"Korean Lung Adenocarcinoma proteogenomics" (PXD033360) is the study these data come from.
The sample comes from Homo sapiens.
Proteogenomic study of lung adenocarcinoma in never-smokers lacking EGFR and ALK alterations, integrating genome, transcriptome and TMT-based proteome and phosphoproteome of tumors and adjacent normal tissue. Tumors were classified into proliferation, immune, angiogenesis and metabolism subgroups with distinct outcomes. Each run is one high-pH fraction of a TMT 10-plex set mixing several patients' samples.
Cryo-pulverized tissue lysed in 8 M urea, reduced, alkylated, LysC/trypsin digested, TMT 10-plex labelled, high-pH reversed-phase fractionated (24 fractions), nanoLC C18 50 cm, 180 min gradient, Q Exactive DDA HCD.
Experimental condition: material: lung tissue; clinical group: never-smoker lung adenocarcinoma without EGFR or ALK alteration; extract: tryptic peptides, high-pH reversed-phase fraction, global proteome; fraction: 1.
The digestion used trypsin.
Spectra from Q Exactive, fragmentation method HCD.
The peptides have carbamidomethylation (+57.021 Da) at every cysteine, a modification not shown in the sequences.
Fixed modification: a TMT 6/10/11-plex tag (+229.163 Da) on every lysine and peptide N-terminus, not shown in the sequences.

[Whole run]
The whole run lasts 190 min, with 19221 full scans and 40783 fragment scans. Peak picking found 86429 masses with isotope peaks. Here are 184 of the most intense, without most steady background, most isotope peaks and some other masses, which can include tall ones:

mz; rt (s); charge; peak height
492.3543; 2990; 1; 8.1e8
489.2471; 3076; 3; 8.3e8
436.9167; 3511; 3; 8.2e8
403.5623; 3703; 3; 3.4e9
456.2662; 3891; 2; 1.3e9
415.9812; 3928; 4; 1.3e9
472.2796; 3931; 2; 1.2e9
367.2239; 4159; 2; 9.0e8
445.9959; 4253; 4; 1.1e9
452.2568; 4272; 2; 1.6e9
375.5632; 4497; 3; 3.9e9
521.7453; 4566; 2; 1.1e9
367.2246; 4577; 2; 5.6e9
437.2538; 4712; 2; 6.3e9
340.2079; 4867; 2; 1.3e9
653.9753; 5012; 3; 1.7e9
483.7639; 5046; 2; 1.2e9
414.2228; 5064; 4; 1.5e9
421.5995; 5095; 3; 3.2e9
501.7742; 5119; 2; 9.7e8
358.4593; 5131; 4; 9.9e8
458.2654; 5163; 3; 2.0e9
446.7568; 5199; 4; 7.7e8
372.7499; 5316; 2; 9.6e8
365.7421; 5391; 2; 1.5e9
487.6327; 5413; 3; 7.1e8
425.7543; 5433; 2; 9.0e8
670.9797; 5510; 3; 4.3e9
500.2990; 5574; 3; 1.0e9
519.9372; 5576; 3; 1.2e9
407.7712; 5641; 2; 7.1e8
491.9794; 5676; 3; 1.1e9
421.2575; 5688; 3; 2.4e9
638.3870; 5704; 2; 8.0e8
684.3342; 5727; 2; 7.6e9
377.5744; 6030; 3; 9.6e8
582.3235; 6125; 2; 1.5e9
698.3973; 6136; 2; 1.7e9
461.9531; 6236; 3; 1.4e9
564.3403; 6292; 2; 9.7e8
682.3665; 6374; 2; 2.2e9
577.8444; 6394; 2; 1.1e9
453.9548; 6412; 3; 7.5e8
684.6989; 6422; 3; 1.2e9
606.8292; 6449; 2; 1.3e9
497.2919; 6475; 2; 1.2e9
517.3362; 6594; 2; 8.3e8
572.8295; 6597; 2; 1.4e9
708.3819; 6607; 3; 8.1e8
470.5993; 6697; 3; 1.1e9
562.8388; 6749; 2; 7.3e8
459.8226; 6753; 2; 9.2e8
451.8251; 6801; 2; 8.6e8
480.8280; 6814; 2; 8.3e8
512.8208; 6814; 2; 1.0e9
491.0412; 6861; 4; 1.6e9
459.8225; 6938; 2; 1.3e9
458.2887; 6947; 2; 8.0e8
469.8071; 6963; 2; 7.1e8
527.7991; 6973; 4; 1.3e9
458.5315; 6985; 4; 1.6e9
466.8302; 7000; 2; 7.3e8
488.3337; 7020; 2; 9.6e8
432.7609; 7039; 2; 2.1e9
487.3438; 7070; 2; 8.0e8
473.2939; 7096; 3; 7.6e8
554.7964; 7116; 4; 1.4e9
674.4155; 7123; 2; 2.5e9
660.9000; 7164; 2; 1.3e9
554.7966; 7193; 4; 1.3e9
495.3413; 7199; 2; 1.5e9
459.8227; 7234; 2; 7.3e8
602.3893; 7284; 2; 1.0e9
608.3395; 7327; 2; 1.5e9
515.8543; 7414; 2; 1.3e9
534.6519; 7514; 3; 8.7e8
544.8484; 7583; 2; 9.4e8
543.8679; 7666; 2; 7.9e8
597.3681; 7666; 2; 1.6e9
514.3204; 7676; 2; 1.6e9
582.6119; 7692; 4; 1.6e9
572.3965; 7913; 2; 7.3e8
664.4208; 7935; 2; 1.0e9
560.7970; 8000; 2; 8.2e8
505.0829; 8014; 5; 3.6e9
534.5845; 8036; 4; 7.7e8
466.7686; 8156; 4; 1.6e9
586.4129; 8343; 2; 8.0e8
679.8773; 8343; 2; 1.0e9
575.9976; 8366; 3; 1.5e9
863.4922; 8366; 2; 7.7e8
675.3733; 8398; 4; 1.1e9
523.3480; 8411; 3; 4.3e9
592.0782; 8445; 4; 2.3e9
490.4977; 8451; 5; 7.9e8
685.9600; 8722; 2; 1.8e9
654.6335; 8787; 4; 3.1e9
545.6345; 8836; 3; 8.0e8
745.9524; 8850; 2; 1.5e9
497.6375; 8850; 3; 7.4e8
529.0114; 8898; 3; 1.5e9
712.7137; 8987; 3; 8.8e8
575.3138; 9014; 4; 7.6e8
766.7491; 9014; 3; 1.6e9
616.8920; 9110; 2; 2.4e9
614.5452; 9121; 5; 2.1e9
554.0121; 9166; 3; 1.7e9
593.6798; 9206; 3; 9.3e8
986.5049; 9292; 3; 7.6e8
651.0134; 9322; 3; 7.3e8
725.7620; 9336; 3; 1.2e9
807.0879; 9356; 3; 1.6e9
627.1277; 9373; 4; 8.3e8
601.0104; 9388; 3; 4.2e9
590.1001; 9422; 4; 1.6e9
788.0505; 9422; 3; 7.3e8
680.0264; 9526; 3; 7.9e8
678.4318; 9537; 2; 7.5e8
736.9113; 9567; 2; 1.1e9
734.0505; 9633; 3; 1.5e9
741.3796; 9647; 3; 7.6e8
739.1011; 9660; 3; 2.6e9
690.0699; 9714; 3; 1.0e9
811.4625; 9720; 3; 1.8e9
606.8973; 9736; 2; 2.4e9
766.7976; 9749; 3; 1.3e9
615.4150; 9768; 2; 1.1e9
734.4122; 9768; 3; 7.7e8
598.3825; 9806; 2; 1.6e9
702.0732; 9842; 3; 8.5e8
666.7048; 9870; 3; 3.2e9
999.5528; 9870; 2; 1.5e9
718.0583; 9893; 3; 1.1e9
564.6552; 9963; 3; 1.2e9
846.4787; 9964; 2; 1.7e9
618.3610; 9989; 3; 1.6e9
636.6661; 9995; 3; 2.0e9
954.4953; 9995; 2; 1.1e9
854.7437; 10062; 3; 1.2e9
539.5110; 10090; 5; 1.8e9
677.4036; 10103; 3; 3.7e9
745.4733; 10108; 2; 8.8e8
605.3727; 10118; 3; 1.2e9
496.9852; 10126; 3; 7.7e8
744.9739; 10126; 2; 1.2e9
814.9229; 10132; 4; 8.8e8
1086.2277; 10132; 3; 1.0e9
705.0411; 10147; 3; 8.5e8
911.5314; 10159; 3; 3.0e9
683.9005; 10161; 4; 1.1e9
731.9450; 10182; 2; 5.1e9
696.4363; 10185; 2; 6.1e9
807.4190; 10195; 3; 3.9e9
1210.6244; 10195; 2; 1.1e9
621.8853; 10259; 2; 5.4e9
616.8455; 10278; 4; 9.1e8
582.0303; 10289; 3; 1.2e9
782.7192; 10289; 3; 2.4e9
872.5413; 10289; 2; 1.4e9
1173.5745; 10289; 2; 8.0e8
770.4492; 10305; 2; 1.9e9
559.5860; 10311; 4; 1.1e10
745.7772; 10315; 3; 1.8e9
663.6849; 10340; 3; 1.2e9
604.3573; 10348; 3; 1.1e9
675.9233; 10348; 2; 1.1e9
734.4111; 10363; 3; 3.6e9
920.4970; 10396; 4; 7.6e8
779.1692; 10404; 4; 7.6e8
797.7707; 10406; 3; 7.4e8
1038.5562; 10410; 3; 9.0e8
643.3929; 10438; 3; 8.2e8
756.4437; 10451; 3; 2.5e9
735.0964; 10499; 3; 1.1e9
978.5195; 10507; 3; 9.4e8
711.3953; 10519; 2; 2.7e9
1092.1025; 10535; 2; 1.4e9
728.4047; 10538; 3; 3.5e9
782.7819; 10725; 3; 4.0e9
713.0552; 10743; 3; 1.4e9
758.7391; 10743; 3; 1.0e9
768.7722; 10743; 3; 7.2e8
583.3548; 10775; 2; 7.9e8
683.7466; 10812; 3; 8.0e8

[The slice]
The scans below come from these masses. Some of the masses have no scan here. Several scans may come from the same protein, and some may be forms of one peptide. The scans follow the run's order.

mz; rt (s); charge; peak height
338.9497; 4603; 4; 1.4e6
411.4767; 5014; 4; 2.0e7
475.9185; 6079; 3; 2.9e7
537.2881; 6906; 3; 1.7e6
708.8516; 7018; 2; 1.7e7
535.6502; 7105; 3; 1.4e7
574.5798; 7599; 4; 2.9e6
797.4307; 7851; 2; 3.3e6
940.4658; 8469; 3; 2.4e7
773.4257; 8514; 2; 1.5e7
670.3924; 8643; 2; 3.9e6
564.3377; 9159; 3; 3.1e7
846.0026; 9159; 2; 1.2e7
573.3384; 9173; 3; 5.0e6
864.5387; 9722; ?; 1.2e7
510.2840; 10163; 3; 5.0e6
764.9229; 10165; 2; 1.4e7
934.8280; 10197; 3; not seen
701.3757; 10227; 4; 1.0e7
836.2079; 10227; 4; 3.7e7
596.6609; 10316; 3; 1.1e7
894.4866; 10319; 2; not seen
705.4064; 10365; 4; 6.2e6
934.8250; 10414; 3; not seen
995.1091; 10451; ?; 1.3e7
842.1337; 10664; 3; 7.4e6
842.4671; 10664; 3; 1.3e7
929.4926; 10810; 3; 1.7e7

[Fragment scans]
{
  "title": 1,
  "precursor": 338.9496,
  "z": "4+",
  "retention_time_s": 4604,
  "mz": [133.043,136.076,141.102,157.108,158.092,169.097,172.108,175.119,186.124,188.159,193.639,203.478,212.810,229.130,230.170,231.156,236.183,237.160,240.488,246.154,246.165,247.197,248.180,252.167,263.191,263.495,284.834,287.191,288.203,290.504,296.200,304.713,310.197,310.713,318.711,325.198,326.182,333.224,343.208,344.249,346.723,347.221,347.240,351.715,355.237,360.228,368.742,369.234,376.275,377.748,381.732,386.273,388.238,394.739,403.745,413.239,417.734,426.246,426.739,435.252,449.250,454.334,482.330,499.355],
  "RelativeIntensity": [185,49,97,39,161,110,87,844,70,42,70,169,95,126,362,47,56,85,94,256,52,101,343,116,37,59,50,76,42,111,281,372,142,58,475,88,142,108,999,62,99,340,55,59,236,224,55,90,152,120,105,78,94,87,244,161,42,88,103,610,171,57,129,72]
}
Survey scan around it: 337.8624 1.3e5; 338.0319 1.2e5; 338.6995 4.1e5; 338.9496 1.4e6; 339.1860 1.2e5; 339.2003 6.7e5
Proposed peptide: RLHTCLPAR
Estimated probability: 0.99
From: Membrane-bound transcription factor site-2 protease (MBTPS2, O43462)
Peak assignments: 133.043 = immonium C(cam), 141.102 = int. PA-CO, 157.108 = y1-H2O, 158.092 = y1-NH3, 169.097 = int. PA, 172.108 = y3^2+, 175.119 = y1, 193.639 = b1^2+, 212.810 = b3^3+, 229.130 = y2-NH3, 230.170 = intact tag, 246.154 = y2, 310.197 = b3-NH3^2+, 318.711 = b3^2+, 325.198 = y3-H2O, 326.182 = y3-NH3, 343.208 = y3, 360.228 = b4-H2O^2+, 369.234 = b4^2+, 386.273 = b1, 449.250 = b5^2+, 482.330 = b2-NH3, 499.355 = b2

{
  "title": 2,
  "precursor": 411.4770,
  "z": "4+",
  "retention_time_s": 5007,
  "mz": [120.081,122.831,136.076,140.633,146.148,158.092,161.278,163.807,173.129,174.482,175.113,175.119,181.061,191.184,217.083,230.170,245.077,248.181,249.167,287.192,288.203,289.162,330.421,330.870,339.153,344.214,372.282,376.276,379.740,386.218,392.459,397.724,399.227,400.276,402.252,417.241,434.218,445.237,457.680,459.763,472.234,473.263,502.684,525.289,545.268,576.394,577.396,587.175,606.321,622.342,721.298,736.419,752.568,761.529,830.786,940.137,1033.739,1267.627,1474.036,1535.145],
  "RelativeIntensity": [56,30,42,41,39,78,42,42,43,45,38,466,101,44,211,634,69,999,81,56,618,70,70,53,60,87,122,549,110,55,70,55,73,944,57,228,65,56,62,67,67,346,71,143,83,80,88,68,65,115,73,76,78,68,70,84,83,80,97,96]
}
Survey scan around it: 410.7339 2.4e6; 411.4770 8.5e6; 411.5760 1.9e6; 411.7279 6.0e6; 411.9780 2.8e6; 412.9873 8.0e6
Proposed peptide: unassigned

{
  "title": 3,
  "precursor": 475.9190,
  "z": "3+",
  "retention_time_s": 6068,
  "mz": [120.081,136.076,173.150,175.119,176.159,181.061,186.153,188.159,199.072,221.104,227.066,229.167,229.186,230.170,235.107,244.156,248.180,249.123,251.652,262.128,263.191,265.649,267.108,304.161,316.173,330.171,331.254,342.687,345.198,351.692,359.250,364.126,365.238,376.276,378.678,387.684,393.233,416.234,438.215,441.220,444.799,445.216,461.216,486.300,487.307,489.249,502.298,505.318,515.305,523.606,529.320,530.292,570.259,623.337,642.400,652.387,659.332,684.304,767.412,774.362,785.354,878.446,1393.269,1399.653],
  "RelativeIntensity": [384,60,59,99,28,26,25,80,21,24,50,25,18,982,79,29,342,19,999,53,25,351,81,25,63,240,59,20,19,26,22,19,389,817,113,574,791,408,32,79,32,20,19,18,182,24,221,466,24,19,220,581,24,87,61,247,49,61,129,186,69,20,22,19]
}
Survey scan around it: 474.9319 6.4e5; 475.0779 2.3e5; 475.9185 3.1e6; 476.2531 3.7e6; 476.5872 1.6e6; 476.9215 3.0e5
Proposed peptide: YHEDFEK
Estimated probability: 0.99
From: Isoform 2 of Nebulette (NEBL, O76041-2) (or a close relative)
Peak assignments: 120.081 = immonium F, 136.076 = immonium Y, 230.170 = intact tag, 244.156 = y2-H2O^2+, 265.649 = b2^2+, 267.108 = int. HE, 330.171 = b3^2+, 359.250 = y1-NH3, 365.238 = a1, 376.276 = y1, 378.678 = b4-H2O^2+, 387.684 = b4^2+, 393.233 = b1, 461.216 = b5^2+, 487.307 = y2-H2O, 502.298 = a2, 505.318 = y2, 530.292 = b2, 652.387 = y3, 659.332 = b3, 767.412 = y4, 774.362 = b4, 878.446 = y5-H2O

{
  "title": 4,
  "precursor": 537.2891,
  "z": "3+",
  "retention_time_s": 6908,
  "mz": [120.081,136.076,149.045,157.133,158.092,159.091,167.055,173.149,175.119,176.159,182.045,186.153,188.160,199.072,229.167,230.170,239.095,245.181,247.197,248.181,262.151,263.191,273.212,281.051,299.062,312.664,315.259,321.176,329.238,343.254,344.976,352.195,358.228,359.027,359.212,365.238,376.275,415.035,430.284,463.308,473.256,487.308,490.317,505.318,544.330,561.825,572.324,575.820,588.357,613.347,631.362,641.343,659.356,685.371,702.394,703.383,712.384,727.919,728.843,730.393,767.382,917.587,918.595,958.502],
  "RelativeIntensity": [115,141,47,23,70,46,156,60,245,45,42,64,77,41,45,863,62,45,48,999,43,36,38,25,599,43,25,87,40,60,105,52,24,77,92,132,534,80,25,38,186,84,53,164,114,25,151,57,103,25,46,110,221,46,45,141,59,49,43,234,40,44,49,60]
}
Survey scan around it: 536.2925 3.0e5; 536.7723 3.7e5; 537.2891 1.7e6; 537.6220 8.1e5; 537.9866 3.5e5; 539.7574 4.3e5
Proposed peptide: ENVSALDM(ox)EK
Estimated probability: 0.99
From: Pinin (PNN, Q9H307)
Peak assignments: 230.170 = intact tag, 359.212 = b1, 376.275 = y1, 473.256 = b2, 487.308 = y2-H2O, 505.318 = y2, 544.330 = a3, 572.324 = b3, 588.357 = y3-CH4SO, 631.362 = a4, 641.343 = b4-H2O, 659.356 = b4, 702.394 = a5, 703.383 = y4-CH4SO, 712.384 = b5-H2O, 730.393 = b5, 767.382 = y4, 958.502 = b7

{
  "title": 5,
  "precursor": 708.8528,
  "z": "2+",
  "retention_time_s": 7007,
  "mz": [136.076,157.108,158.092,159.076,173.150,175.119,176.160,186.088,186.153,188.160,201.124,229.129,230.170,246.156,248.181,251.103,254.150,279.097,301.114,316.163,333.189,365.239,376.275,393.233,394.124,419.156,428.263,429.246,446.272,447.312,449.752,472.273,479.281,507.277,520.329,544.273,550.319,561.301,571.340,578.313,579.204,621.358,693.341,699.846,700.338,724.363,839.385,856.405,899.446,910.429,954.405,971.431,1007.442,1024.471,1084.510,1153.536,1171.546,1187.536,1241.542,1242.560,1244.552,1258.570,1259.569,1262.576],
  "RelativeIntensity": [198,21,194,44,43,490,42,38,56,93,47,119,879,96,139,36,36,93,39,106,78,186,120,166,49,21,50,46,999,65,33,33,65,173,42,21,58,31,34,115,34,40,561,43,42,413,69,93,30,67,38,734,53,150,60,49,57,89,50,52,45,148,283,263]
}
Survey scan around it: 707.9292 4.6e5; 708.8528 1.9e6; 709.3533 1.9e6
Proposed peptide: YNADYDLSAR
Estimated probability: 0.99
From: Metaxin-1 (MTX1, Q13505)
Peak assignments: 136.076 = immonium Y, 157.108 = y1-H2O, 158.092 = y1-NH3, 159.076 = int. SA, 175.119 = y1, 186.088 = int. NA, 201.124 = int. LS, 229.129 = y2-NH3, 230.170 = intact tag, 246.156 = y2, 251.103 = int. DY-CO, 279.097 = int. DY, 301.114 = int. NAD, 316.163 = y3-NH3, 333.189 = y3, 365.239 = a1, 393.233 = b1, 394.124 = int. DYD, 428.263 = y4-H2O, 429.246 = y4-NH3, 446.272 = y4, 479.281 = a2, 507.277 = b2, 544.273 = y5-NH3, 550.319 = a3, 561.301 = y5, 578.313 = b3, 693.341 = b4, 699.846 = precursor-H2O^2+, 700.338 = precursor-NH3^2+, 724.363 = y6, 839.385 = y7, 856.405 = b5, 910.429 = y8, 954.405 = b6-NH3, 971.431 = b6, 1007.442 = y9-NH3, 1024.471 = y9, 1084.510 = b7, 1153.536 = b8-H2O, 1171.546 = b8

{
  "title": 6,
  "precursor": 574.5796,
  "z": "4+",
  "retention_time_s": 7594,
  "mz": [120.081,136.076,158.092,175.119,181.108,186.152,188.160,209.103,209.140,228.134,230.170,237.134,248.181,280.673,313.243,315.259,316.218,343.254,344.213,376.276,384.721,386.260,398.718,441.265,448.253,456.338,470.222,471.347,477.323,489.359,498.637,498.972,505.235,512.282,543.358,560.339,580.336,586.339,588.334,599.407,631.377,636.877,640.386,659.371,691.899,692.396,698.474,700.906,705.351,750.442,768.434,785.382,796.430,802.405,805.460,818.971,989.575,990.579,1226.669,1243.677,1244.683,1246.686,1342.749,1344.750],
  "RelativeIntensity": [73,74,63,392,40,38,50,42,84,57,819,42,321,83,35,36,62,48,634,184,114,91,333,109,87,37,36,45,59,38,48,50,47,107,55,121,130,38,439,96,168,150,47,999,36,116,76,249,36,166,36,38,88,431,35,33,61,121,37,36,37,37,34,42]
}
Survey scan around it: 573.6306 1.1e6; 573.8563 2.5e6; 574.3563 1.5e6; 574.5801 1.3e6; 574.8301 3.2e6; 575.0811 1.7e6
Proposed peptide: NPFAHVQLKPTVTNDR
Estimated probability: 0.99
From: BAR/IMD domain-containing adapter protein 2 (BAIAP2, Q9UQB8)
Peak assignments: 120.081 = immonium F, 158.092 = y1-NH3, 175.119 = y1, 181.108 = int. AH-CO, 209.103 = int. AH, 209.140 = int. HV-CO, 228.134 = int. VQ, 230.170 = intact tag, 237.134 = int. HV, 316.218 = a1, 344.213 = b1, 398.718 = b5^2+, 441.265 = b2, 448.253 = b6^2+, 471.347 = int. LK, 498.637 = b9^3+, 498.972 = b9^3+ iso1, 505.235 = y4, 512.282 = b7^2+, 560.339 = a3, 580.336 = y8^2+, 588.334 = b3, 599.407 = int. QLK, 631.377 = b13^3+, 636.877 = y9^2+, 659.371 = b4, 691.899 = y10-H2O^2+, 692.396 = y10-NH3^2+, 698.474 = int. VQLK, 700.906 = y10^2+, 705.351 = y6, 750.442 = y11^2+, 768.434 = a5, 785.382 = y7-NH3, 796.430 = b5, 802.405 = y7, 818.971 = y12^2+

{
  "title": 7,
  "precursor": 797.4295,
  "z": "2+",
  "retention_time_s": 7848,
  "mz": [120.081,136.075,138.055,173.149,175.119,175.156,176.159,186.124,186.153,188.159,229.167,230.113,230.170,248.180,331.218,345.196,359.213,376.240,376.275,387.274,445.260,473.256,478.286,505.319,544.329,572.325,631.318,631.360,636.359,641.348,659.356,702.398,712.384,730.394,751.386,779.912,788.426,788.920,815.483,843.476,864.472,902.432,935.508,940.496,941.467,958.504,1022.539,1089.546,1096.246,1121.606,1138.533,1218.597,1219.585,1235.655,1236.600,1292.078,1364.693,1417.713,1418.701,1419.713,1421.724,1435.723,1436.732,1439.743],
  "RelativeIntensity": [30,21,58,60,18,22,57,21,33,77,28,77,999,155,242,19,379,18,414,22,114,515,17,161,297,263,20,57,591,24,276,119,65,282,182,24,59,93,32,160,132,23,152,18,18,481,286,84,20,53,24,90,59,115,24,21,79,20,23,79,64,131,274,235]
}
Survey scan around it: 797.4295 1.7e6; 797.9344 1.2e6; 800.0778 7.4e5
Compared with scan 4, this peptide measures about 16.00 Da lighter. Shared peaks include scan 4's b1, b2, b3, b4, b5, b7, y1 and y2. Shifted by that mass: that scan's y4 to 751.386.
Proposed peptide: ENVSALDMEK
Estimated probability: 0.99
From: Pinin (PNN, Q9H307)
Peak assignments: 230.170 = intact tag, 331.218 = a1, 359.213 = b1, 376.275 = y1, 445.260 = a2, 473.256 = b2, 505.319 = y2, 544.329 = a3, 572.325 = b3, 631.360 = a4, 636.359 = y3, 641.348 = b4-H2O, 659.356 = b4, 702.398 = a5, 712.384 = b5-H2O, 730.394 = b5, 751.386 = y4, 788.426 = precursor-H2O^2+, 788.920 = precursor-NH3^2+, 815.483 = a6, 843.476 = b6, 864.472 = y5, 935.508 = y6, 940.496 = b7-H2O, 958.504 = b7, 1022.539 = y7, 1089.546 = b8, 1121.606 = y8, 1218.597 = b9, 1235.655 = y9

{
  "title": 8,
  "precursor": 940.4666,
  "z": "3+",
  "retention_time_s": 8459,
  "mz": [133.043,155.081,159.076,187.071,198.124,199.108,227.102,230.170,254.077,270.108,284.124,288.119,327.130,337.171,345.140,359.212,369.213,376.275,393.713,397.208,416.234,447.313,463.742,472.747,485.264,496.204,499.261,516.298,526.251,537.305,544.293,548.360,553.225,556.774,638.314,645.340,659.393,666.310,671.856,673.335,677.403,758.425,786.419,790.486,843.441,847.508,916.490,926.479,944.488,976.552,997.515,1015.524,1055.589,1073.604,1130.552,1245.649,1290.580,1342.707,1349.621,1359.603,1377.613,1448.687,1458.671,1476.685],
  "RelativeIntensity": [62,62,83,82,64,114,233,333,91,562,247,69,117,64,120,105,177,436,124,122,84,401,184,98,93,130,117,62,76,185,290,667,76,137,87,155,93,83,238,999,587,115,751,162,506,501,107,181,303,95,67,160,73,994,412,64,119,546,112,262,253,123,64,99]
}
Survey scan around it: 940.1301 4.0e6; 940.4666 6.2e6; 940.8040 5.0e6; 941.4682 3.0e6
Proposed peptide: EGQELGTADCSVPGDPEGLETAK as its M+1 isotope
Estimated probability: 0.99
From: Breast carcinoma-amplified sequence 1 (BCAS1, O75363)
Peak assignments: 133.043 = immonium C(cam), 155.081 = int. PG, 159.076 = int. GT, 187.071 = int. AD, 199.108 = int. PE-CO, 227.102 = int. PE, 230.170 = intact tag, 270.108 = int. PGD, 284.124 = int. PEG, 288.119 = int. TAD, 345.140 = int. GTAD, 359.212 = b1, 376.275 = y1, 397.208 = int. PEGL, 416.234 = b2, 447.313 = y2, 496.204 = int. PGDPE, 516.298 = a3, 526.251 = int. PEGLE, 537.305 = y8^2+, 544.293 = b3, 548.360 = y3, 553.225 = int. PGDPEG, 645.340 = a4, 659.393 = y4-H2O, 671.856 = y11^2+, 673.335 = b4, 677.403 = y4, 758.425 = a5, 786.419 = b5, 790.486 = y5, 843.441 = b6, 847.508 = y6, 916.490 = a7, 926.479 = b7-H2O, 944.488 = b7, 976.552 = y7, 997.515 = b8-H2O, 1015.524 = b8, 1055.589 = y8-H2O, 1073.604 = y8, 1130.552 = b9, 1245.649 = y10, 1290.580 = b10, 1342.707 = y11, 1349.621 = a11, 1359.603 = b11-H2O, 1377.613 = b11, 1448.687 = a12, 1458.671 = b12-H2O, 1476.685 = b12

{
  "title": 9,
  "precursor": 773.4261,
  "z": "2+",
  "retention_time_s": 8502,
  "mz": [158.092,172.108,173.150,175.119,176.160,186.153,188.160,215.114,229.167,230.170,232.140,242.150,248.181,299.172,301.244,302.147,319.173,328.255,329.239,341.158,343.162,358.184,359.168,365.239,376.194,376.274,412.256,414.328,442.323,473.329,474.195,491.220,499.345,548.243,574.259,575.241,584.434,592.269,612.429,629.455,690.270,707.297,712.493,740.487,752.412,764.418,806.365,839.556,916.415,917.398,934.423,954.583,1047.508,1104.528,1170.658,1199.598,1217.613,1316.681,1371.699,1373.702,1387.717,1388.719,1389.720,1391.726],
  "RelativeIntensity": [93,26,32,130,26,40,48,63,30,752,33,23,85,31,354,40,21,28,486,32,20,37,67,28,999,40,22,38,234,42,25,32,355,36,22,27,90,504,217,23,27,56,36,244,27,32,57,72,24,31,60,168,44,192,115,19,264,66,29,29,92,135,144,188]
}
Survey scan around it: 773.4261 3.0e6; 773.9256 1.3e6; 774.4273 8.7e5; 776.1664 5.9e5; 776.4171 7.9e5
Proposed peptide: VLGIQVDTDGSGR
Estimated probability: 0.99
From: DNA replication licensing factor MCM5 (MCM5, P33992)
Peak assignments: 158.092 = y1-NH3, 175.119 = y1, 215.114 = y2-NH3, 230.170 = intact tag, 232.140 = y2, 242.150 = int. IQ, 299.172 = int. GIQ, 301.244 = a1, 302.147 = y3-NH3, 319.173 = y3, 329.239 = b1, 343.162 = int. QVD, 358.184 = y4-H2O, 359.168 = y4-NH3, 376.194 = y4, 412.256 = int. LGIQ, 414.328 = a2, 442.323 = b2, 474.195 = y5-NH3, 491.220 = y5, 499.345 = b3, 574.259 = y6-H2O, 575.241 = y6-NH3, 584.434 = a4, 592.269 = y6, 612.429 = b4, 690.270 = y7-NH3, 707.297 = y7, 712.493 = a5, 740.487 = b5, 764.418 = precursor-H2O^2+, 806.365 = y8, 839.556 = b6, 916.415 = y9-H2O, 917.398 = y9-NH3, 934.423 = y9, 954.583 = b7, 1047.508 = y10, 1104.528 = y11, 1170.658 = b9, 1199.598 = y12-H2O, 1217.613 = y12

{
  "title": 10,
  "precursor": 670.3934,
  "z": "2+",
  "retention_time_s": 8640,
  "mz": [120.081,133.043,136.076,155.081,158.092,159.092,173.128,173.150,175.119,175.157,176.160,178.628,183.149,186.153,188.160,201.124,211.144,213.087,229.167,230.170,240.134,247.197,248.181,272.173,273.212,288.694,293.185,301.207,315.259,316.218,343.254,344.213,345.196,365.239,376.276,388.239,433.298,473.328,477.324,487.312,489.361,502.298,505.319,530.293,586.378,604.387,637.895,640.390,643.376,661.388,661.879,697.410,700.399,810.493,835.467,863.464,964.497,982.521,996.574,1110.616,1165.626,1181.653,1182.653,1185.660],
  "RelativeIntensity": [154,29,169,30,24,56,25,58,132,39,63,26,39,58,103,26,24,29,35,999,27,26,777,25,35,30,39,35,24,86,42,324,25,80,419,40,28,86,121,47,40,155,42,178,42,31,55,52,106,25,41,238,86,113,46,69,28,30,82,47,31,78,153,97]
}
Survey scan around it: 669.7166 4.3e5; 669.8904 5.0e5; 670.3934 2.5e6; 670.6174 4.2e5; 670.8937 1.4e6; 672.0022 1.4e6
Proposed peptide: NWLGYTK
Estimated probability: 0.99
From: Spermatogenesis-defective protein 39 homolog (VIPAS39, Q9H9C1)
Peak assignments: 136.076 = immonium Y, 159.092 = immonium W, 230.170 = intact tag, 316.218 = a1, 344.213 = b1, 376.276 = y1, 477.324 = y2, 502.298 = a2, 530.293 = b2, 640.390 = y3, 643.376 = b3, 661.388 = precursor-H2O^2+, 661.879 = precursor-NH3^2+, 697.410 = y4, 700.399 = b4, 810.493 = y5, 835.467 = a5, 863.464 = b5, 996.574 = y6

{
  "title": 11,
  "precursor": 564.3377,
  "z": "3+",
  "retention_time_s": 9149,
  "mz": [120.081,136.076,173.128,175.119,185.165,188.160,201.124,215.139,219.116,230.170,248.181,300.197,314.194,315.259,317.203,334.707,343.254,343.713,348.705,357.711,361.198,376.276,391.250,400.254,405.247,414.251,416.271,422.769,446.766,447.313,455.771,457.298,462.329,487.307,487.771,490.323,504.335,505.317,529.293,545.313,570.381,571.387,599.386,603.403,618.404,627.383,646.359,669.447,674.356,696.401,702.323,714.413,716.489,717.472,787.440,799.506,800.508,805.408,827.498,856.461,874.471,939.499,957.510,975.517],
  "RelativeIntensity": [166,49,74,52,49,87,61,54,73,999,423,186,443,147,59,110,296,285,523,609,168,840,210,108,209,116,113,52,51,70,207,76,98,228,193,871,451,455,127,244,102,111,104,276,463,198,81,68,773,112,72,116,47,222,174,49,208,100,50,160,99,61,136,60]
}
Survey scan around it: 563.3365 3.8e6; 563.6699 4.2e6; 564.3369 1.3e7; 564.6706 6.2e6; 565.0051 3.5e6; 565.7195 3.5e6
Proposed peptide: LFHSLM(ox)VLEK
Estimated probability: 0.99
From: Alpha-mannosidase 2 (MAN2A1, Q16706)
Peak assignments: 120.081 = immonium F, 173.128 = int. SL-CO, 201.124 = int. SL, 230.170 = intact tag, 314.194 = b3^2+, 315.259 = a1, 343.254 = b1, 348.705 = b4-H2O^2+, 357.711 = b4^2+, 376.276 = y1, 405.247 = b5-H2O^2+, 414.251 = b5^2+, 462.329 = a2, 487.307 = y2-H2O, 487.771 = b6^2+, 490.323 = b2, 505.317 = y2, 599.386 = a3, 618.404 = y3, 627.383 = b3, 696.401 = b4-H2O, 714.413 = b4, 717.472 = y4, 799.506 = a5, 800.508 = y5-CH4SO, 827.498 = b5

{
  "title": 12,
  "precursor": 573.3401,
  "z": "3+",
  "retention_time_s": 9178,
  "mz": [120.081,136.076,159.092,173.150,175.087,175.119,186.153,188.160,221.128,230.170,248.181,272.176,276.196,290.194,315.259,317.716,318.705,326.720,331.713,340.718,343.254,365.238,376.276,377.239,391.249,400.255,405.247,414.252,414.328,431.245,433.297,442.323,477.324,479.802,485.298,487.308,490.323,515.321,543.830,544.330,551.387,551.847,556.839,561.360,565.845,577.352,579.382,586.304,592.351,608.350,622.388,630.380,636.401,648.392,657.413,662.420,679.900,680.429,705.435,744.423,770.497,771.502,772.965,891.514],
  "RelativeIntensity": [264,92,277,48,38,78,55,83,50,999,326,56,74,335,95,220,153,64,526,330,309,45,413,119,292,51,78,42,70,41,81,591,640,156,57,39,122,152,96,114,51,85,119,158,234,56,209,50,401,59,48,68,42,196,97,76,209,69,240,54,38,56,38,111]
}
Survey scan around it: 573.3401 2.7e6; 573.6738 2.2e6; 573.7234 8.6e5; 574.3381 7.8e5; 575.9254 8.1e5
Proposed peptide: LVHTFWIDTK
Estimated probability: 0.99
From: Metaxin-1 (MTX1, Q13505)
Peak assignments: 120.081 = immonium F, 159.092 = immonium W, 230.170 = intact tag, 290.194 = b3^2+, 315.259 = a1, 331.713 = b4-H2O^2+, 340.718 = b4^2+, 343.254 = b1, 376.276 = y1, 405.247 = b5-H2O^2+, 414.252 = b5^2+, 414.328 = a2, 442.323 = b2, 477.324 = y2, 551.387 = a3, 579.382 = b3, 592.351 = y3, 662.420 = b4-H2O, 680.429 = b4, 705.435 = y4, 891.514 = y5

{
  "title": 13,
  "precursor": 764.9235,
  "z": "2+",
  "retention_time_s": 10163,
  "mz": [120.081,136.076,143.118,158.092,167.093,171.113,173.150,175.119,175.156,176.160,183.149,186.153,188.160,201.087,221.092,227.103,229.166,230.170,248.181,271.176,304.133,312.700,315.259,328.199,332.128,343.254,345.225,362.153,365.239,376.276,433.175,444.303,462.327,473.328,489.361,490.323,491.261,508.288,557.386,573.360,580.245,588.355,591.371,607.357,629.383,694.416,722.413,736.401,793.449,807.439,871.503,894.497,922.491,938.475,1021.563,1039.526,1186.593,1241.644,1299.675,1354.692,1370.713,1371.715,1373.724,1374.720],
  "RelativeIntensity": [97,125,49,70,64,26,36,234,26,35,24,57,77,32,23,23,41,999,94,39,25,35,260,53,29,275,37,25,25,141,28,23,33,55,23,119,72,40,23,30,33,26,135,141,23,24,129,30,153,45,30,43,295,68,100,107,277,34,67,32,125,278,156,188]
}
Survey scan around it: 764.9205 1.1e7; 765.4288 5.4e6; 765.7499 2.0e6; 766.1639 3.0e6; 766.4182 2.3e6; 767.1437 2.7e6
Proposed peptide: IFTMAEVYGIR
Estimated probability: 0.99
From: Importin-9 (IPO9, Q96P70)
Peak assignments: 120.081 = immonium F, 136.076 = immonium Y, 143.118 = int. GI-CO, 158.092 = y1-NH3, 171.113 = int. GI, 175.119 = y1, 201.087 = int. AE, 221.092 = int. YG, 230.170 = intact tag, 271.176 = y2-NH3, 304.133 = int. TMA, 315.259 = a1, 328.199 = y3-NH3, 332.128 = int. MAE, 343.254 = b1, 345.225 = y3, 433.175 = int. TMAE, 462.327 = a2, 490.323 = b2, 491.261 = y4-NH3, 508.288 = y4, 573.360 = b3-H2O, 591.371 = b3, 607.357 = y5, 694.416 = a4, 722.413 = b4, 736.401 = y6, 793.449 = b5, 807.439 = y7, 894.497 = a6, 922.491 = b6, 938.475 = y8, 1021.563 = b7, 1039.526 = y9, 1186.593 = y10, 1241.644 = b9

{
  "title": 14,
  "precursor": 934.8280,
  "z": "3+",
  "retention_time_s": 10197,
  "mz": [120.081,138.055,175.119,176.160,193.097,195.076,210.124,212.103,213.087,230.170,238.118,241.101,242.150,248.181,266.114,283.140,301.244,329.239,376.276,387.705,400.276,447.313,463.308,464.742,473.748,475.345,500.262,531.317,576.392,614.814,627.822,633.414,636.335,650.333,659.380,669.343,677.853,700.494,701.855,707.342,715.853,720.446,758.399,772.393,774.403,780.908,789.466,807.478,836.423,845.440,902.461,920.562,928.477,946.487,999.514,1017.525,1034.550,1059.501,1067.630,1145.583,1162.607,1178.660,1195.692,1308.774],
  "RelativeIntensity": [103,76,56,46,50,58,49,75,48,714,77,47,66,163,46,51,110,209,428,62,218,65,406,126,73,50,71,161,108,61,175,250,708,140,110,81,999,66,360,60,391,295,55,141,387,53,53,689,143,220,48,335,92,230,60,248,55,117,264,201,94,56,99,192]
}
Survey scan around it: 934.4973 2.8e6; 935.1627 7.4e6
Proposed peptide: VAMQDATAQM(ox)AMLQFISSGLSK
Estimated probability: 0.65
Not ruled out: VAMQDATAQMAM(ox)LQFISSGLSK - 0.35
From: Aconitate hydratase, mitochondrial (ACO2, Q99798)
Peak assignments (first sequence): 120.081 = immonium F, 230.170 = intact tag, 242.150 = int. LQ, 301.244 = a1, 329.239 = b1, 376.276 = y1, 400.276 = b2, 463.308 = y2, 531.317 = b3, 576.392 = y3, 633.414 = y4, 659.380 = b4, 720.446 = y5, 774.403 = b5, 789.466 = y6-H2O, 807.478 = y6, 845.440 = b6, 920.562 = y7, 928.477 = b7-H2O, 946.487 = b7, 999.514 = b8-H2O, 1017.525 = b8, 1067.630 = y8, 1145.583 = b9, 1178.660 = y9-NH3, 1195.692 = y9, 1308.774 = y10

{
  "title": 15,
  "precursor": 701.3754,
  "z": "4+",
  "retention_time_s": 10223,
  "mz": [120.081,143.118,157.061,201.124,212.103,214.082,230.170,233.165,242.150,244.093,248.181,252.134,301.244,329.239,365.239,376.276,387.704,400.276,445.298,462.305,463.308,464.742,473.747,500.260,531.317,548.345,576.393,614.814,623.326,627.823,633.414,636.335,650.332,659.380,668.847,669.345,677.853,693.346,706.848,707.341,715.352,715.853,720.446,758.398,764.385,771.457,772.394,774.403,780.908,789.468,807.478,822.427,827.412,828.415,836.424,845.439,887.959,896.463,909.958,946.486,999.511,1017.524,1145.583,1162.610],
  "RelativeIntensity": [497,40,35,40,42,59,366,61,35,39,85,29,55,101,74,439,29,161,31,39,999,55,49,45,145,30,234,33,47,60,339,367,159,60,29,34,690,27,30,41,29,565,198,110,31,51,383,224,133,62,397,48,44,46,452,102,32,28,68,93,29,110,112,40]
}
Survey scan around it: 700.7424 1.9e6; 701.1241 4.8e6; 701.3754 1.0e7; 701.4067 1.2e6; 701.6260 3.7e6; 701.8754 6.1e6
Proposed peptide: VAMQDATAQM(ox)AMLQFISSGLSK
Estimated probability: 0.45
Not ruled out: VAMQDATAQMAM(ox)LQFISSGLSK - 0.40
From: Aconitate hydratase, mitochondrial (ACO2, Q99798)
Peak assignments (first sequence): 120.081 = immonium F, 201.124 = int. IS, 230.170 = intact tag, 242.150 = int. LQ, 244.093 = int. QD, 301.244 = a1, 329.239 = b1, 376.276 = y1, 400.276 = b2, 445.298 = y2-H2O, 463.308 = y2, 531.317 = b3, 576.393 = y3, 633.414 = y4, 659.380 = b4, 720.446 = y5, 774.403 = b5, 789.468 = y6-H2O, 807.478 = y6, 828.415 = b6-NH3, 845.439 = b6, 946.486 = b7, 999.511 = b8-H2O, 1017.524 = b8, 1145.583 = b9

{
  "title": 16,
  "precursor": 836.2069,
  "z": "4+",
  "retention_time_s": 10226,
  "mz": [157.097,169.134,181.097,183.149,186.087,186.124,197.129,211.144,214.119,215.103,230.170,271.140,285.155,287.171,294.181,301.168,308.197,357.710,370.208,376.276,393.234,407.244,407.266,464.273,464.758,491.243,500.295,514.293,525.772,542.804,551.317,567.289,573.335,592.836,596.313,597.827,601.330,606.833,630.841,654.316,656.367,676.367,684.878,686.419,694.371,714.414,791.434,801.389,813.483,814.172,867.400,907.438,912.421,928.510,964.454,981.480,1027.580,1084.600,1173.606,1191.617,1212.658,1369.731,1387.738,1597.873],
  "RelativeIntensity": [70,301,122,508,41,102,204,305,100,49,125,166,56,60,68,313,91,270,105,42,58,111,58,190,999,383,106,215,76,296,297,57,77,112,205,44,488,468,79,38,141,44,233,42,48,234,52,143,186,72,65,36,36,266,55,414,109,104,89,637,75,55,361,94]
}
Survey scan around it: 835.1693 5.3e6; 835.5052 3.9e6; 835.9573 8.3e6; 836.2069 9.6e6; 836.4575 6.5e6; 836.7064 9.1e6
Proposed peptide: YAHLVDVGQVGVNVPIPVPLPM(ox)FSFTGSR
Estimated probability: 0.99
From: Methylmalonate-semialdehyde/malonate-semialdehyde dehydrogenase [acylating], mitochondrial (ALDH6A1, Q02252)
Peak assignments: 157.097 = int. VG, 169.134 = int. VP-CO, 183.149 = int. PI-CO, 186.087 = int. GQ, 186.124 = int. VN-CO, 197.129 = int. VP, 211.144 = int. PI, 214.119 = int. VN, 215.103 = int. VD, 230.170 = intact tag, 271.140 = int. GVN, 285.155 = int. VGQ, 294.181 = int. PVP, 301.168 = b3^2+, 308.197 = int. PIP, 357.710 = b4^2+, 370.208 = int. VGVN, 393.234 = b1, 407.244 = b5^2+, 407.266 = int. VPIP, 464.273 = b2, 464.758 = b6^2+, 514.293 = b7^2+, 542.804 = b8^2+, 567.289 = y5, 573.335 = a3, 597.827 = b9-H2O^2+, 601.330 = b3, 606.833 = b9^2+, 654.316 = y6, 656.367 = b10^2+, 676.367 = b11-NH3^2+, 684.878 = b11^2+, 686.419 = a4, 714.414 = b4, 791.434 = b13^2+, 801.389 = y7, 813.483 = b5, 928.510 = b6, 981.480 = y9-CH4SO, 1027.580 = b7, 1084.600 = b8, 1191.617 = y11-CH4SO, 1212.658 = b9, 1387.738 = y13-CH4SO, 1597.873 = y15-CH4SO

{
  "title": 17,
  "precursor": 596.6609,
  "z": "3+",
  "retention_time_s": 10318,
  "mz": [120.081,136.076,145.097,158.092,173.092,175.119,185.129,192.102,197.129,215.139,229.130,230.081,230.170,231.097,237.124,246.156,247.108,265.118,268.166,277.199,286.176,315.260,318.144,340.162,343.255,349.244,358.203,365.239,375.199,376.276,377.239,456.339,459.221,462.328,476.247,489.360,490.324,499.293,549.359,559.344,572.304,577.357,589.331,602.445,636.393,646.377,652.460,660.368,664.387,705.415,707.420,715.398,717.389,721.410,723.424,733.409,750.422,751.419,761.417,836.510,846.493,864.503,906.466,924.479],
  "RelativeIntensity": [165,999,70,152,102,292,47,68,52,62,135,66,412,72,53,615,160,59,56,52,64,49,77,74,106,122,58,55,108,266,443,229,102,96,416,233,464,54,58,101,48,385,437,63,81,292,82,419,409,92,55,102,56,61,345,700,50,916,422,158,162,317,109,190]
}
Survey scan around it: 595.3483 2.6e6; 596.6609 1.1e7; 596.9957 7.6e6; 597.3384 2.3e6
Proposed peptide: FLSSSLYTALTEAR
Estimated probability: 0.99
From: Alpha-mannosidase 2 (MAN2A1, Q16706)
Peak assignments: 120.081 = immonium F, 136.076 = immonium Y, 145.097 = int. TA-CO, 158.092 = y1-NH3, 173.092 = int. TA, 175.119 = y1, 185.129 = int. AL, 197.129 = int. LT-H2O, 215.139 = int. LT, 229.130 = y2-NH3, 230.170 = intact tag, 231.097 = int. TE, 237.124 = int. YT-CO, 246.156 = y2, 247.108 = int. YT-H2O, 265.118 = int. YT, 268.166 = int. TAL-H2O, 286.176 = int. TAL, 349.244 = a1, 375.199 = y3, 377.239 = b1, 459.221 = y4-NH3, 462.328 = a2, 476.247 = y4, 490.324 = b2, 549.359 = a3, 559.344 = b3-H2O, 572.304 = y5-NH3, 577.357 = b3, 589.331 = y5, 636.393 = a4, 646.377 = b4-H2O, 660.368 = y6, 664.387 = b4, 723.424 = a5, 733.409 = b5-H2O, 751.419 = b5, 761.417 = y7, 836.510 = a6, 846.493 = b6-H2O, 864.503 = b6, 906.466 = y8-H2O, 924.479 = y8

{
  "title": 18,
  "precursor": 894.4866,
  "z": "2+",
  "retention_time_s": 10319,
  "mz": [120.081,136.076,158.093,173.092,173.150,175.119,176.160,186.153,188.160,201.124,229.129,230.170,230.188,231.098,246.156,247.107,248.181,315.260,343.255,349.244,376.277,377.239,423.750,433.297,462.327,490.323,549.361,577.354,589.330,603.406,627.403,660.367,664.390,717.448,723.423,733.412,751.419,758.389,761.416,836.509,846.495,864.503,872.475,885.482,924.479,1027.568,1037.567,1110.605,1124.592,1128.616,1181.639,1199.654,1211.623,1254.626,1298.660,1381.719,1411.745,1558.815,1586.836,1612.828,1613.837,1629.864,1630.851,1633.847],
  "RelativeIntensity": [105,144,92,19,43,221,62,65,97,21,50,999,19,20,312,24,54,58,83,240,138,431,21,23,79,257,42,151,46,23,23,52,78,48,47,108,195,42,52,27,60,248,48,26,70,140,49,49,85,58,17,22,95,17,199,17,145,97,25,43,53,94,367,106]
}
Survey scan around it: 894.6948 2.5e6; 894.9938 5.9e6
The same neutral mass as scan 17, in a different charge state and at about the same time. The peaks in common include scan 17's b5, b6, y1, y2, y5, y6, y7 and y8.
Proposed peptide: FLSSSLYTALTEAR
Estimated probability: 0.99
From: Alpha-mannosidase 2 (MAN2A1, Q16706)
Peak assignments: 120.081 = immonium F, 136.076 = immonium Y, 158.093 = y1-NH3, 173.092 = int. TA, 175.119 = y1, 201.124 = int. LS, 229.129 = y2-NH3, 230.170 = intact tag, 231.098 = int. TE, 246.156 = y2, 349.244 = a1, 377.239 = b1, 462.327 = a2, 490.323 = b2, 549.361 = a3, 577.354 = b3, 589.330 = y5, 660.367 = y6, 664.390 = b4, 723.423 = a5, 733.412 = b5-H2O, 751.419 = b5, 761.416 = y7, 836.509 = a6, 846.495 = b6-H2O, 864.503 = b6, 885.482 = precursor-H2O^2+, 924.479 = y8, 1027.568 = b7, 1037.567 = y9, 1110.605 = b8-H2O, 1124.592 = y10, 1128.616 = b8, 1181.639 = b9-H2O, 1199.654 = b9, 1211.623 = y11, 1298.660 = y12, 1411.745 = y13

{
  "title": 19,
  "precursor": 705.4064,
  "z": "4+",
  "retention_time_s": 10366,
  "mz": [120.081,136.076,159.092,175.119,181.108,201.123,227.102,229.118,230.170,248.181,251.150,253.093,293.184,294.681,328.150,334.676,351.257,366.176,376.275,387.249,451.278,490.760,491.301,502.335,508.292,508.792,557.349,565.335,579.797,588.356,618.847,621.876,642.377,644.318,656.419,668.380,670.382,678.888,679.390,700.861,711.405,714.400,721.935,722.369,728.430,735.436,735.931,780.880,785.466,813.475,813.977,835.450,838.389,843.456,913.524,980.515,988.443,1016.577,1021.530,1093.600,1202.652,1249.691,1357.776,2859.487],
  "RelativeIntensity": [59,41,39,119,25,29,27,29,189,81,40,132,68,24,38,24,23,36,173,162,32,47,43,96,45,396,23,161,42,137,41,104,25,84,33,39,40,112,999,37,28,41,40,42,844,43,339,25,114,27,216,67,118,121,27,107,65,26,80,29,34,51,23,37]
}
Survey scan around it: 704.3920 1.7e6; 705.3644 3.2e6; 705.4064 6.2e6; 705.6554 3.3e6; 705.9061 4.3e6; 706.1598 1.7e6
Proposed peptide: AKDQDILDLVGVLHDPETLLR
Estimated probability: 0.99
From: Porphobilinogen deaminase (HMBS, P08397)
Peak assignments: 175.119 = y1, 201.123 = int. DI-CO, 227.102 = int. PE, 229.118 = int. DI, 230.170 = intact tag, 251.150 = int. LH, 253.093 = int. HD, 328.150 = int. PET, 366.176 = int. LHD, 387.249 = b3^2+, 451.278 = b4^2+, 490.760 = y8^2+, 502.335 = y4, 508.792 = b5^2+, 565.335 = b6^2+, 621.876 = b7^2+, 670.382 = b8-H2O^2+, 679.390 = b8^2+, 711.405 = y6-NH3, 728.430 = y6, 735.931 = b9^2+, 785.466 = b10^2+, 813.977 = b11^2+, 843.456 = y7, 980.515 = y8, 1016.577 = b5, 1093.600 = y9, 1249.691 = y11, 1357.776 = b8

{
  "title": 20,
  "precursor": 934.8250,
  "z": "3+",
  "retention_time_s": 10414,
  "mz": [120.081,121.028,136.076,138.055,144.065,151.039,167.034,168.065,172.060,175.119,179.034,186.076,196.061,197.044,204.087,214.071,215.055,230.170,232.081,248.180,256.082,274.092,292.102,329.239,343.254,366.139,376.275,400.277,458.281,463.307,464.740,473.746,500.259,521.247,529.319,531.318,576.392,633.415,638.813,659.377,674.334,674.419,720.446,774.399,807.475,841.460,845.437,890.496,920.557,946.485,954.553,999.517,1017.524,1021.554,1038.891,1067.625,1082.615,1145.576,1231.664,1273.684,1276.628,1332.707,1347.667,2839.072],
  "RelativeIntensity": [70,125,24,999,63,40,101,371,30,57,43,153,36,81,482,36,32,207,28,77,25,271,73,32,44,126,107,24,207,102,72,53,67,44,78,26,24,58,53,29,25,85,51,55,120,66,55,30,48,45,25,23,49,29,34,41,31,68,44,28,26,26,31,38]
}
Proposed peptide: VAMQDATAQMAM(ox)LQFISSGLSK
Estimated probability: 0.99
From: Aconitate hydratase, mitochondrial (ACO2, Q99798)
Peak assignments: 120.081 = immonium F, 230.170 = intact tag, 329.239 = b1, 376.275 = y1, 400.277 = b2, 463.307 = y2, 531.318 = b3, 576.392 = y3, 633.415 = y4, 659.377 = b4, 720.446 = y5, 774.399 = b5, 807.475 = y6, 845.437 = b6, 920.557 = y7, 946.485 = b7, 999.517 = b8-H2O, 1017.524 = b8, 1067.625 = y8, 1145.576 = b9, 1276.628 = b10, 1347.667 = b11

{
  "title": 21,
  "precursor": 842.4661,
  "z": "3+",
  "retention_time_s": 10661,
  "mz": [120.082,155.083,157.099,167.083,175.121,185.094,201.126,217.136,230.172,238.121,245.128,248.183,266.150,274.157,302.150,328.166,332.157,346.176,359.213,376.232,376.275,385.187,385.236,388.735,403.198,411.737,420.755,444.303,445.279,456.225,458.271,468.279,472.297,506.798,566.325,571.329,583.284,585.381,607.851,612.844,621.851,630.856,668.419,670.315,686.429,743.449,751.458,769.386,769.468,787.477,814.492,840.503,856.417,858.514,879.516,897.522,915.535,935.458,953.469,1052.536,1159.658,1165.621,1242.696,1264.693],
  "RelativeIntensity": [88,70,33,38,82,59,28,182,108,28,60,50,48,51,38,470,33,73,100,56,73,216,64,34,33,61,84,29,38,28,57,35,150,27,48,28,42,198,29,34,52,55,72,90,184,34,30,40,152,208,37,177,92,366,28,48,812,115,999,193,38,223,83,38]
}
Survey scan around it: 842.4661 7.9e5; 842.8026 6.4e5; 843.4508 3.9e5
Proposed peptide: EILTTAGPFTVLVPSVSSFSSR as its M+1 isotope
Estimated probability: 0.99
From: Stabilin-1 (STAB1, Q9NY15)
Peak assignments: 120.082 = immonium F, 155.083 = int. GP, 157.099 = int. PS-CO, 167.083 = int. PS-H2O, 175.121 = y1, 185.094 = int. PS, 217.136 = int. PF-CO, 230.172 = intact tag, 245.128 = int. PF, 302.150 = int. GPF, 328.166 = int. PFT-H2O, 332.157 = y3-NH3, 346.176 = int. PFT, 359.213 = b1, 403.198 = int. GPFT, 444.303 = a2, 472.297 = b2, 583.284 = y5, 585.381 = b3, 668.419 = b4-H2O, 670.315 = y6, 686.429 = b4, 769.386 = y7, 769.468 = b5-H2O, 787.477 = b5, 840.503 = b6-H2O, 856.417 = y8, 858.514 = b6, 897.522 = b7-H2O, 915.535 = b7, 935.458 = y9-H2O, 953.469 = y9, 1052.536 = y10, 1159.658 = b9, 1165.621 = y11, 1242.696 = b10-H2O, 1264.693 = y12

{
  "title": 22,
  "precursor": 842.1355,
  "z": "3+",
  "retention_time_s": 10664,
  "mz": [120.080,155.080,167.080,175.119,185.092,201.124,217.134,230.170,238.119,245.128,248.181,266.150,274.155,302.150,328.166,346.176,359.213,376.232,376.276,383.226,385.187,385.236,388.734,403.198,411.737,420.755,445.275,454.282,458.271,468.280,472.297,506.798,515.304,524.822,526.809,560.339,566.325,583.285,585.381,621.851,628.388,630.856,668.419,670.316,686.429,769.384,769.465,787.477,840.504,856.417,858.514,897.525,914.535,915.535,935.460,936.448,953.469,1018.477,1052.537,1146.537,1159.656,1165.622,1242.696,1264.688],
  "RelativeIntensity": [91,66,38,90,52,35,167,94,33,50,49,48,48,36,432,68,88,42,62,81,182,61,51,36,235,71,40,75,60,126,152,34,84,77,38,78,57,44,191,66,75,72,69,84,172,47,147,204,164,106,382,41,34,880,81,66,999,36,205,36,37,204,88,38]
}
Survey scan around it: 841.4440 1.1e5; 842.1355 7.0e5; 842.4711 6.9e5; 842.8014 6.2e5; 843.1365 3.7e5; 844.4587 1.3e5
Proposed peptide: EILTTAGPFTVLVPSVSSFSSR
Estimated probability: 0.99
From: Stabilin-1 (STAB1, Q9NY15)
Peak assignments: 120.080 = immonium F, 155.080 = int. GP, 167.080 = int. PS-H2O, 175.119 = y1, 185.092 = int. PS, 201.124 = int. TV, 217.134 = int. PF-CO, 230.170 = intact tag, 245.128 = int. PF, 302.150 = int. GPF, 328.166 = int. PFT-H2O, 346.176 = int. PFT, 359.213 = b1, 383.226 = int. VPSV, 403.198 = int. GPFT, 454.282 = b2-H2O, 472.297 = b2, 583.285 = y5, 585.381 = b3, 668.419 = b4-H2O, 670.316 = y6, 686.429 = b4, 769.384 = y7, 769.465 = b5-H2O, 787.477 = b5, 840.504 = b6-H2O, 856.417 = y8, 858.514 = b6, 897.525 = b7-H2O, 915.535 = b7, 935.460 = y9-H2O, 936.448 = y9-NH3, 953.469 = y9, 1052.537 = y10, 1159.656 = b9, 1165.622 = y11, 1242.696 = b10-H2O, 1264.688 = y12

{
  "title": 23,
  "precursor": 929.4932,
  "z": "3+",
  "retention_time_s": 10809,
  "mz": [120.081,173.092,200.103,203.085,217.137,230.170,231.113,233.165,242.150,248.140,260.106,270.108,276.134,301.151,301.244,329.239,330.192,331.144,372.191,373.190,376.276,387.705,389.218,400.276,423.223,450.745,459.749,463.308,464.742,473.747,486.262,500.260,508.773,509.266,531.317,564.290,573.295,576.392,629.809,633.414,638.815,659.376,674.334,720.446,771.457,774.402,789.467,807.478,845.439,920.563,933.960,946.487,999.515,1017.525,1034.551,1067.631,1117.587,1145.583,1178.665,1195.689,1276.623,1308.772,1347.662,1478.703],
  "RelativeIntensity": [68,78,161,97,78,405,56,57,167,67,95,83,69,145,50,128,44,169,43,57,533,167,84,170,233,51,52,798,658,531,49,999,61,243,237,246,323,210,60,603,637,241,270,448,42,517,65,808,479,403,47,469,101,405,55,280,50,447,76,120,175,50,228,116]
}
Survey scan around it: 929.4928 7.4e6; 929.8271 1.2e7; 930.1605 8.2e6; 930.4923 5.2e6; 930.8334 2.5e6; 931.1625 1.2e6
Against scan 20, this peptide measures about 16.00 Da lighter. The peaks in common include that scan's y1, y2, y3, y4, y5, y6, y7 and y8.
Proposed peptide: VAMQDATAQMAMLQFISSGLSK
Estimated probability: 0.99
From: Aconitate hydratase, mitochondrial (ACO2, Q99798)
Peak assignments: 120.081 = immonium F, 173.092 = int. AT, 200.103 = int. AQ, 203.085 = int. AM, 230.170 = intact tag, 242.150 = int. LQ, 248.140 = int. QF-CO, 260.106 = int. MQ, 276.134 = int. QF, 301.151 = int. TAQ, 301.244 = a1, 329.239 = b1, 331.144 = int. AMQ, 373.190 = int. MLQ, 376.276 = y1, 389.218 = int. LQF, 400.276 = b2, 463.308 = y2, 531.317 = b3, 576.392 = y3, 633.414 = y4, 659.376 = b4, 720.446 = y5, 774.402 = b5, 789.467 = y6-H2O, 807.478 = y6, 845.439 = b6, 920.563 = y7, 946.487 = b7, 999.515 = b8-H2O, 1017.525 = b8, 1067.631 = y8, 1117.587 = a9, 1145.583 = b9, 1178.665 = y9-NH3, 1195.689 = y9, 1276.623 = b10, 1308.772 = y10, 1347.662 = b11, 1478.703 = b12

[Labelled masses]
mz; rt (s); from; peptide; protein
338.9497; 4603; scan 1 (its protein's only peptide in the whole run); RLHTCLPAR; MBTPS2 (rests on one peptide)
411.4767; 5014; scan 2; unknown; -
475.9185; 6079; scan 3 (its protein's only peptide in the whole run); YHEDFEK; NEBL (or a close relative) (rests on one peptide)
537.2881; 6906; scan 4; ENVSALDM(ox)EK; PNN
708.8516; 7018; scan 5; YNADYDLSAR; MTX1
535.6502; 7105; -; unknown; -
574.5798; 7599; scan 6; NPFAHVQLKPTVTNDR; BAIAP2
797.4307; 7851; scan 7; ENVSALDMEK; PNN
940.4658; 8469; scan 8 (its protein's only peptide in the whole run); EGQELGTADCSVPGDPEGLETAK as its M+1 isotope; BCAS1 (rests on one peptide)
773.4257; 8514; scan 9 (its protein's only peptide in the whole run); VLGIQVDTDGSGR; MCM5 (rests on one peptide)
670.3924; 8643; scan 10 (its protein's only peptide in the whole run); NWLGYTK; VIPAS39 (rests on one peptide)
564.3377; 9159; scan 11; LFHSLM(ox)VLEK; MAN2A1
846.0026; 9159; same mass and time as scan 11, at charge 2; LFHSLM(ox)VLEK; MAN2A1
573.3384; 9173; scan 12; LVHTFWIDTK; MTX1
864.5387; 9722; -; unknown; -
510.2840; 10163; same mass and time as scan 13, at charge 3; IFTMAEVYGIR; IPO9
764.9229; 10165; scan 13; IFTMAEVYGIR; IPO9
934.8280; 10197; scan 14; VAMQDATAQM(ox)AMLQFISSGLSK (site uncertain); ACO2
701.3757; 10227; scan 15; VAMQDATAQM(ox)AMLQFISSGLSK (site uncertain); ACO2
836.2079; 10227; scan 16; YAHLVDVGQVGVNVPIPVPLPM(ox)FSFTGSR; ALDH6A1
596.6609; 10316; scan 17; FLSSSLYTALTEAR; MAN2A1
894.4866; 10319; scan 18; FLSSSLYTALTEAR; MAN2A1
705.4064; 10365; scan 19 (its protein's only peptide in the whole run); AKDQDILDLVGVLHDPETLLR; HMBS (rests on one peptide)
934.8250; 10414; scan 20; VAMQDATAQMAM(ox)LQFISSGLSK; ACO2
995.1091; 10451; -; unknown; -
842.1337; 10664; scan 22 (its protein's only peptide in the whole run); EILTTAGPFTVLVPSVSSFSSR; STAB1 (rests on one peptide)
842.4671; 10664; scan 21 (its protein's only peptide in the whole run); EILTTAGPFTVLVPSVSSFSSR as its M+1 isotope; STAB1 (rests on one peptide)
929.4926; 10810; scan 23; VAMQDATAQMAMLQFISSGLSK; ACO2

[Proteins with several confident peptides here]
- Scans 5 and 12: 2 peptides of Metaxin-1 (MTX1, Q13505). These scans cover residues 228-237 and 257-266 of its 466 residues.
- Scans 11, 17 and 18: 2 peptides of Alpha-mannosidase 2 (MAN2A1, Q16706). These scans cover residues 547-560 and 588-597 of its 1144 residues.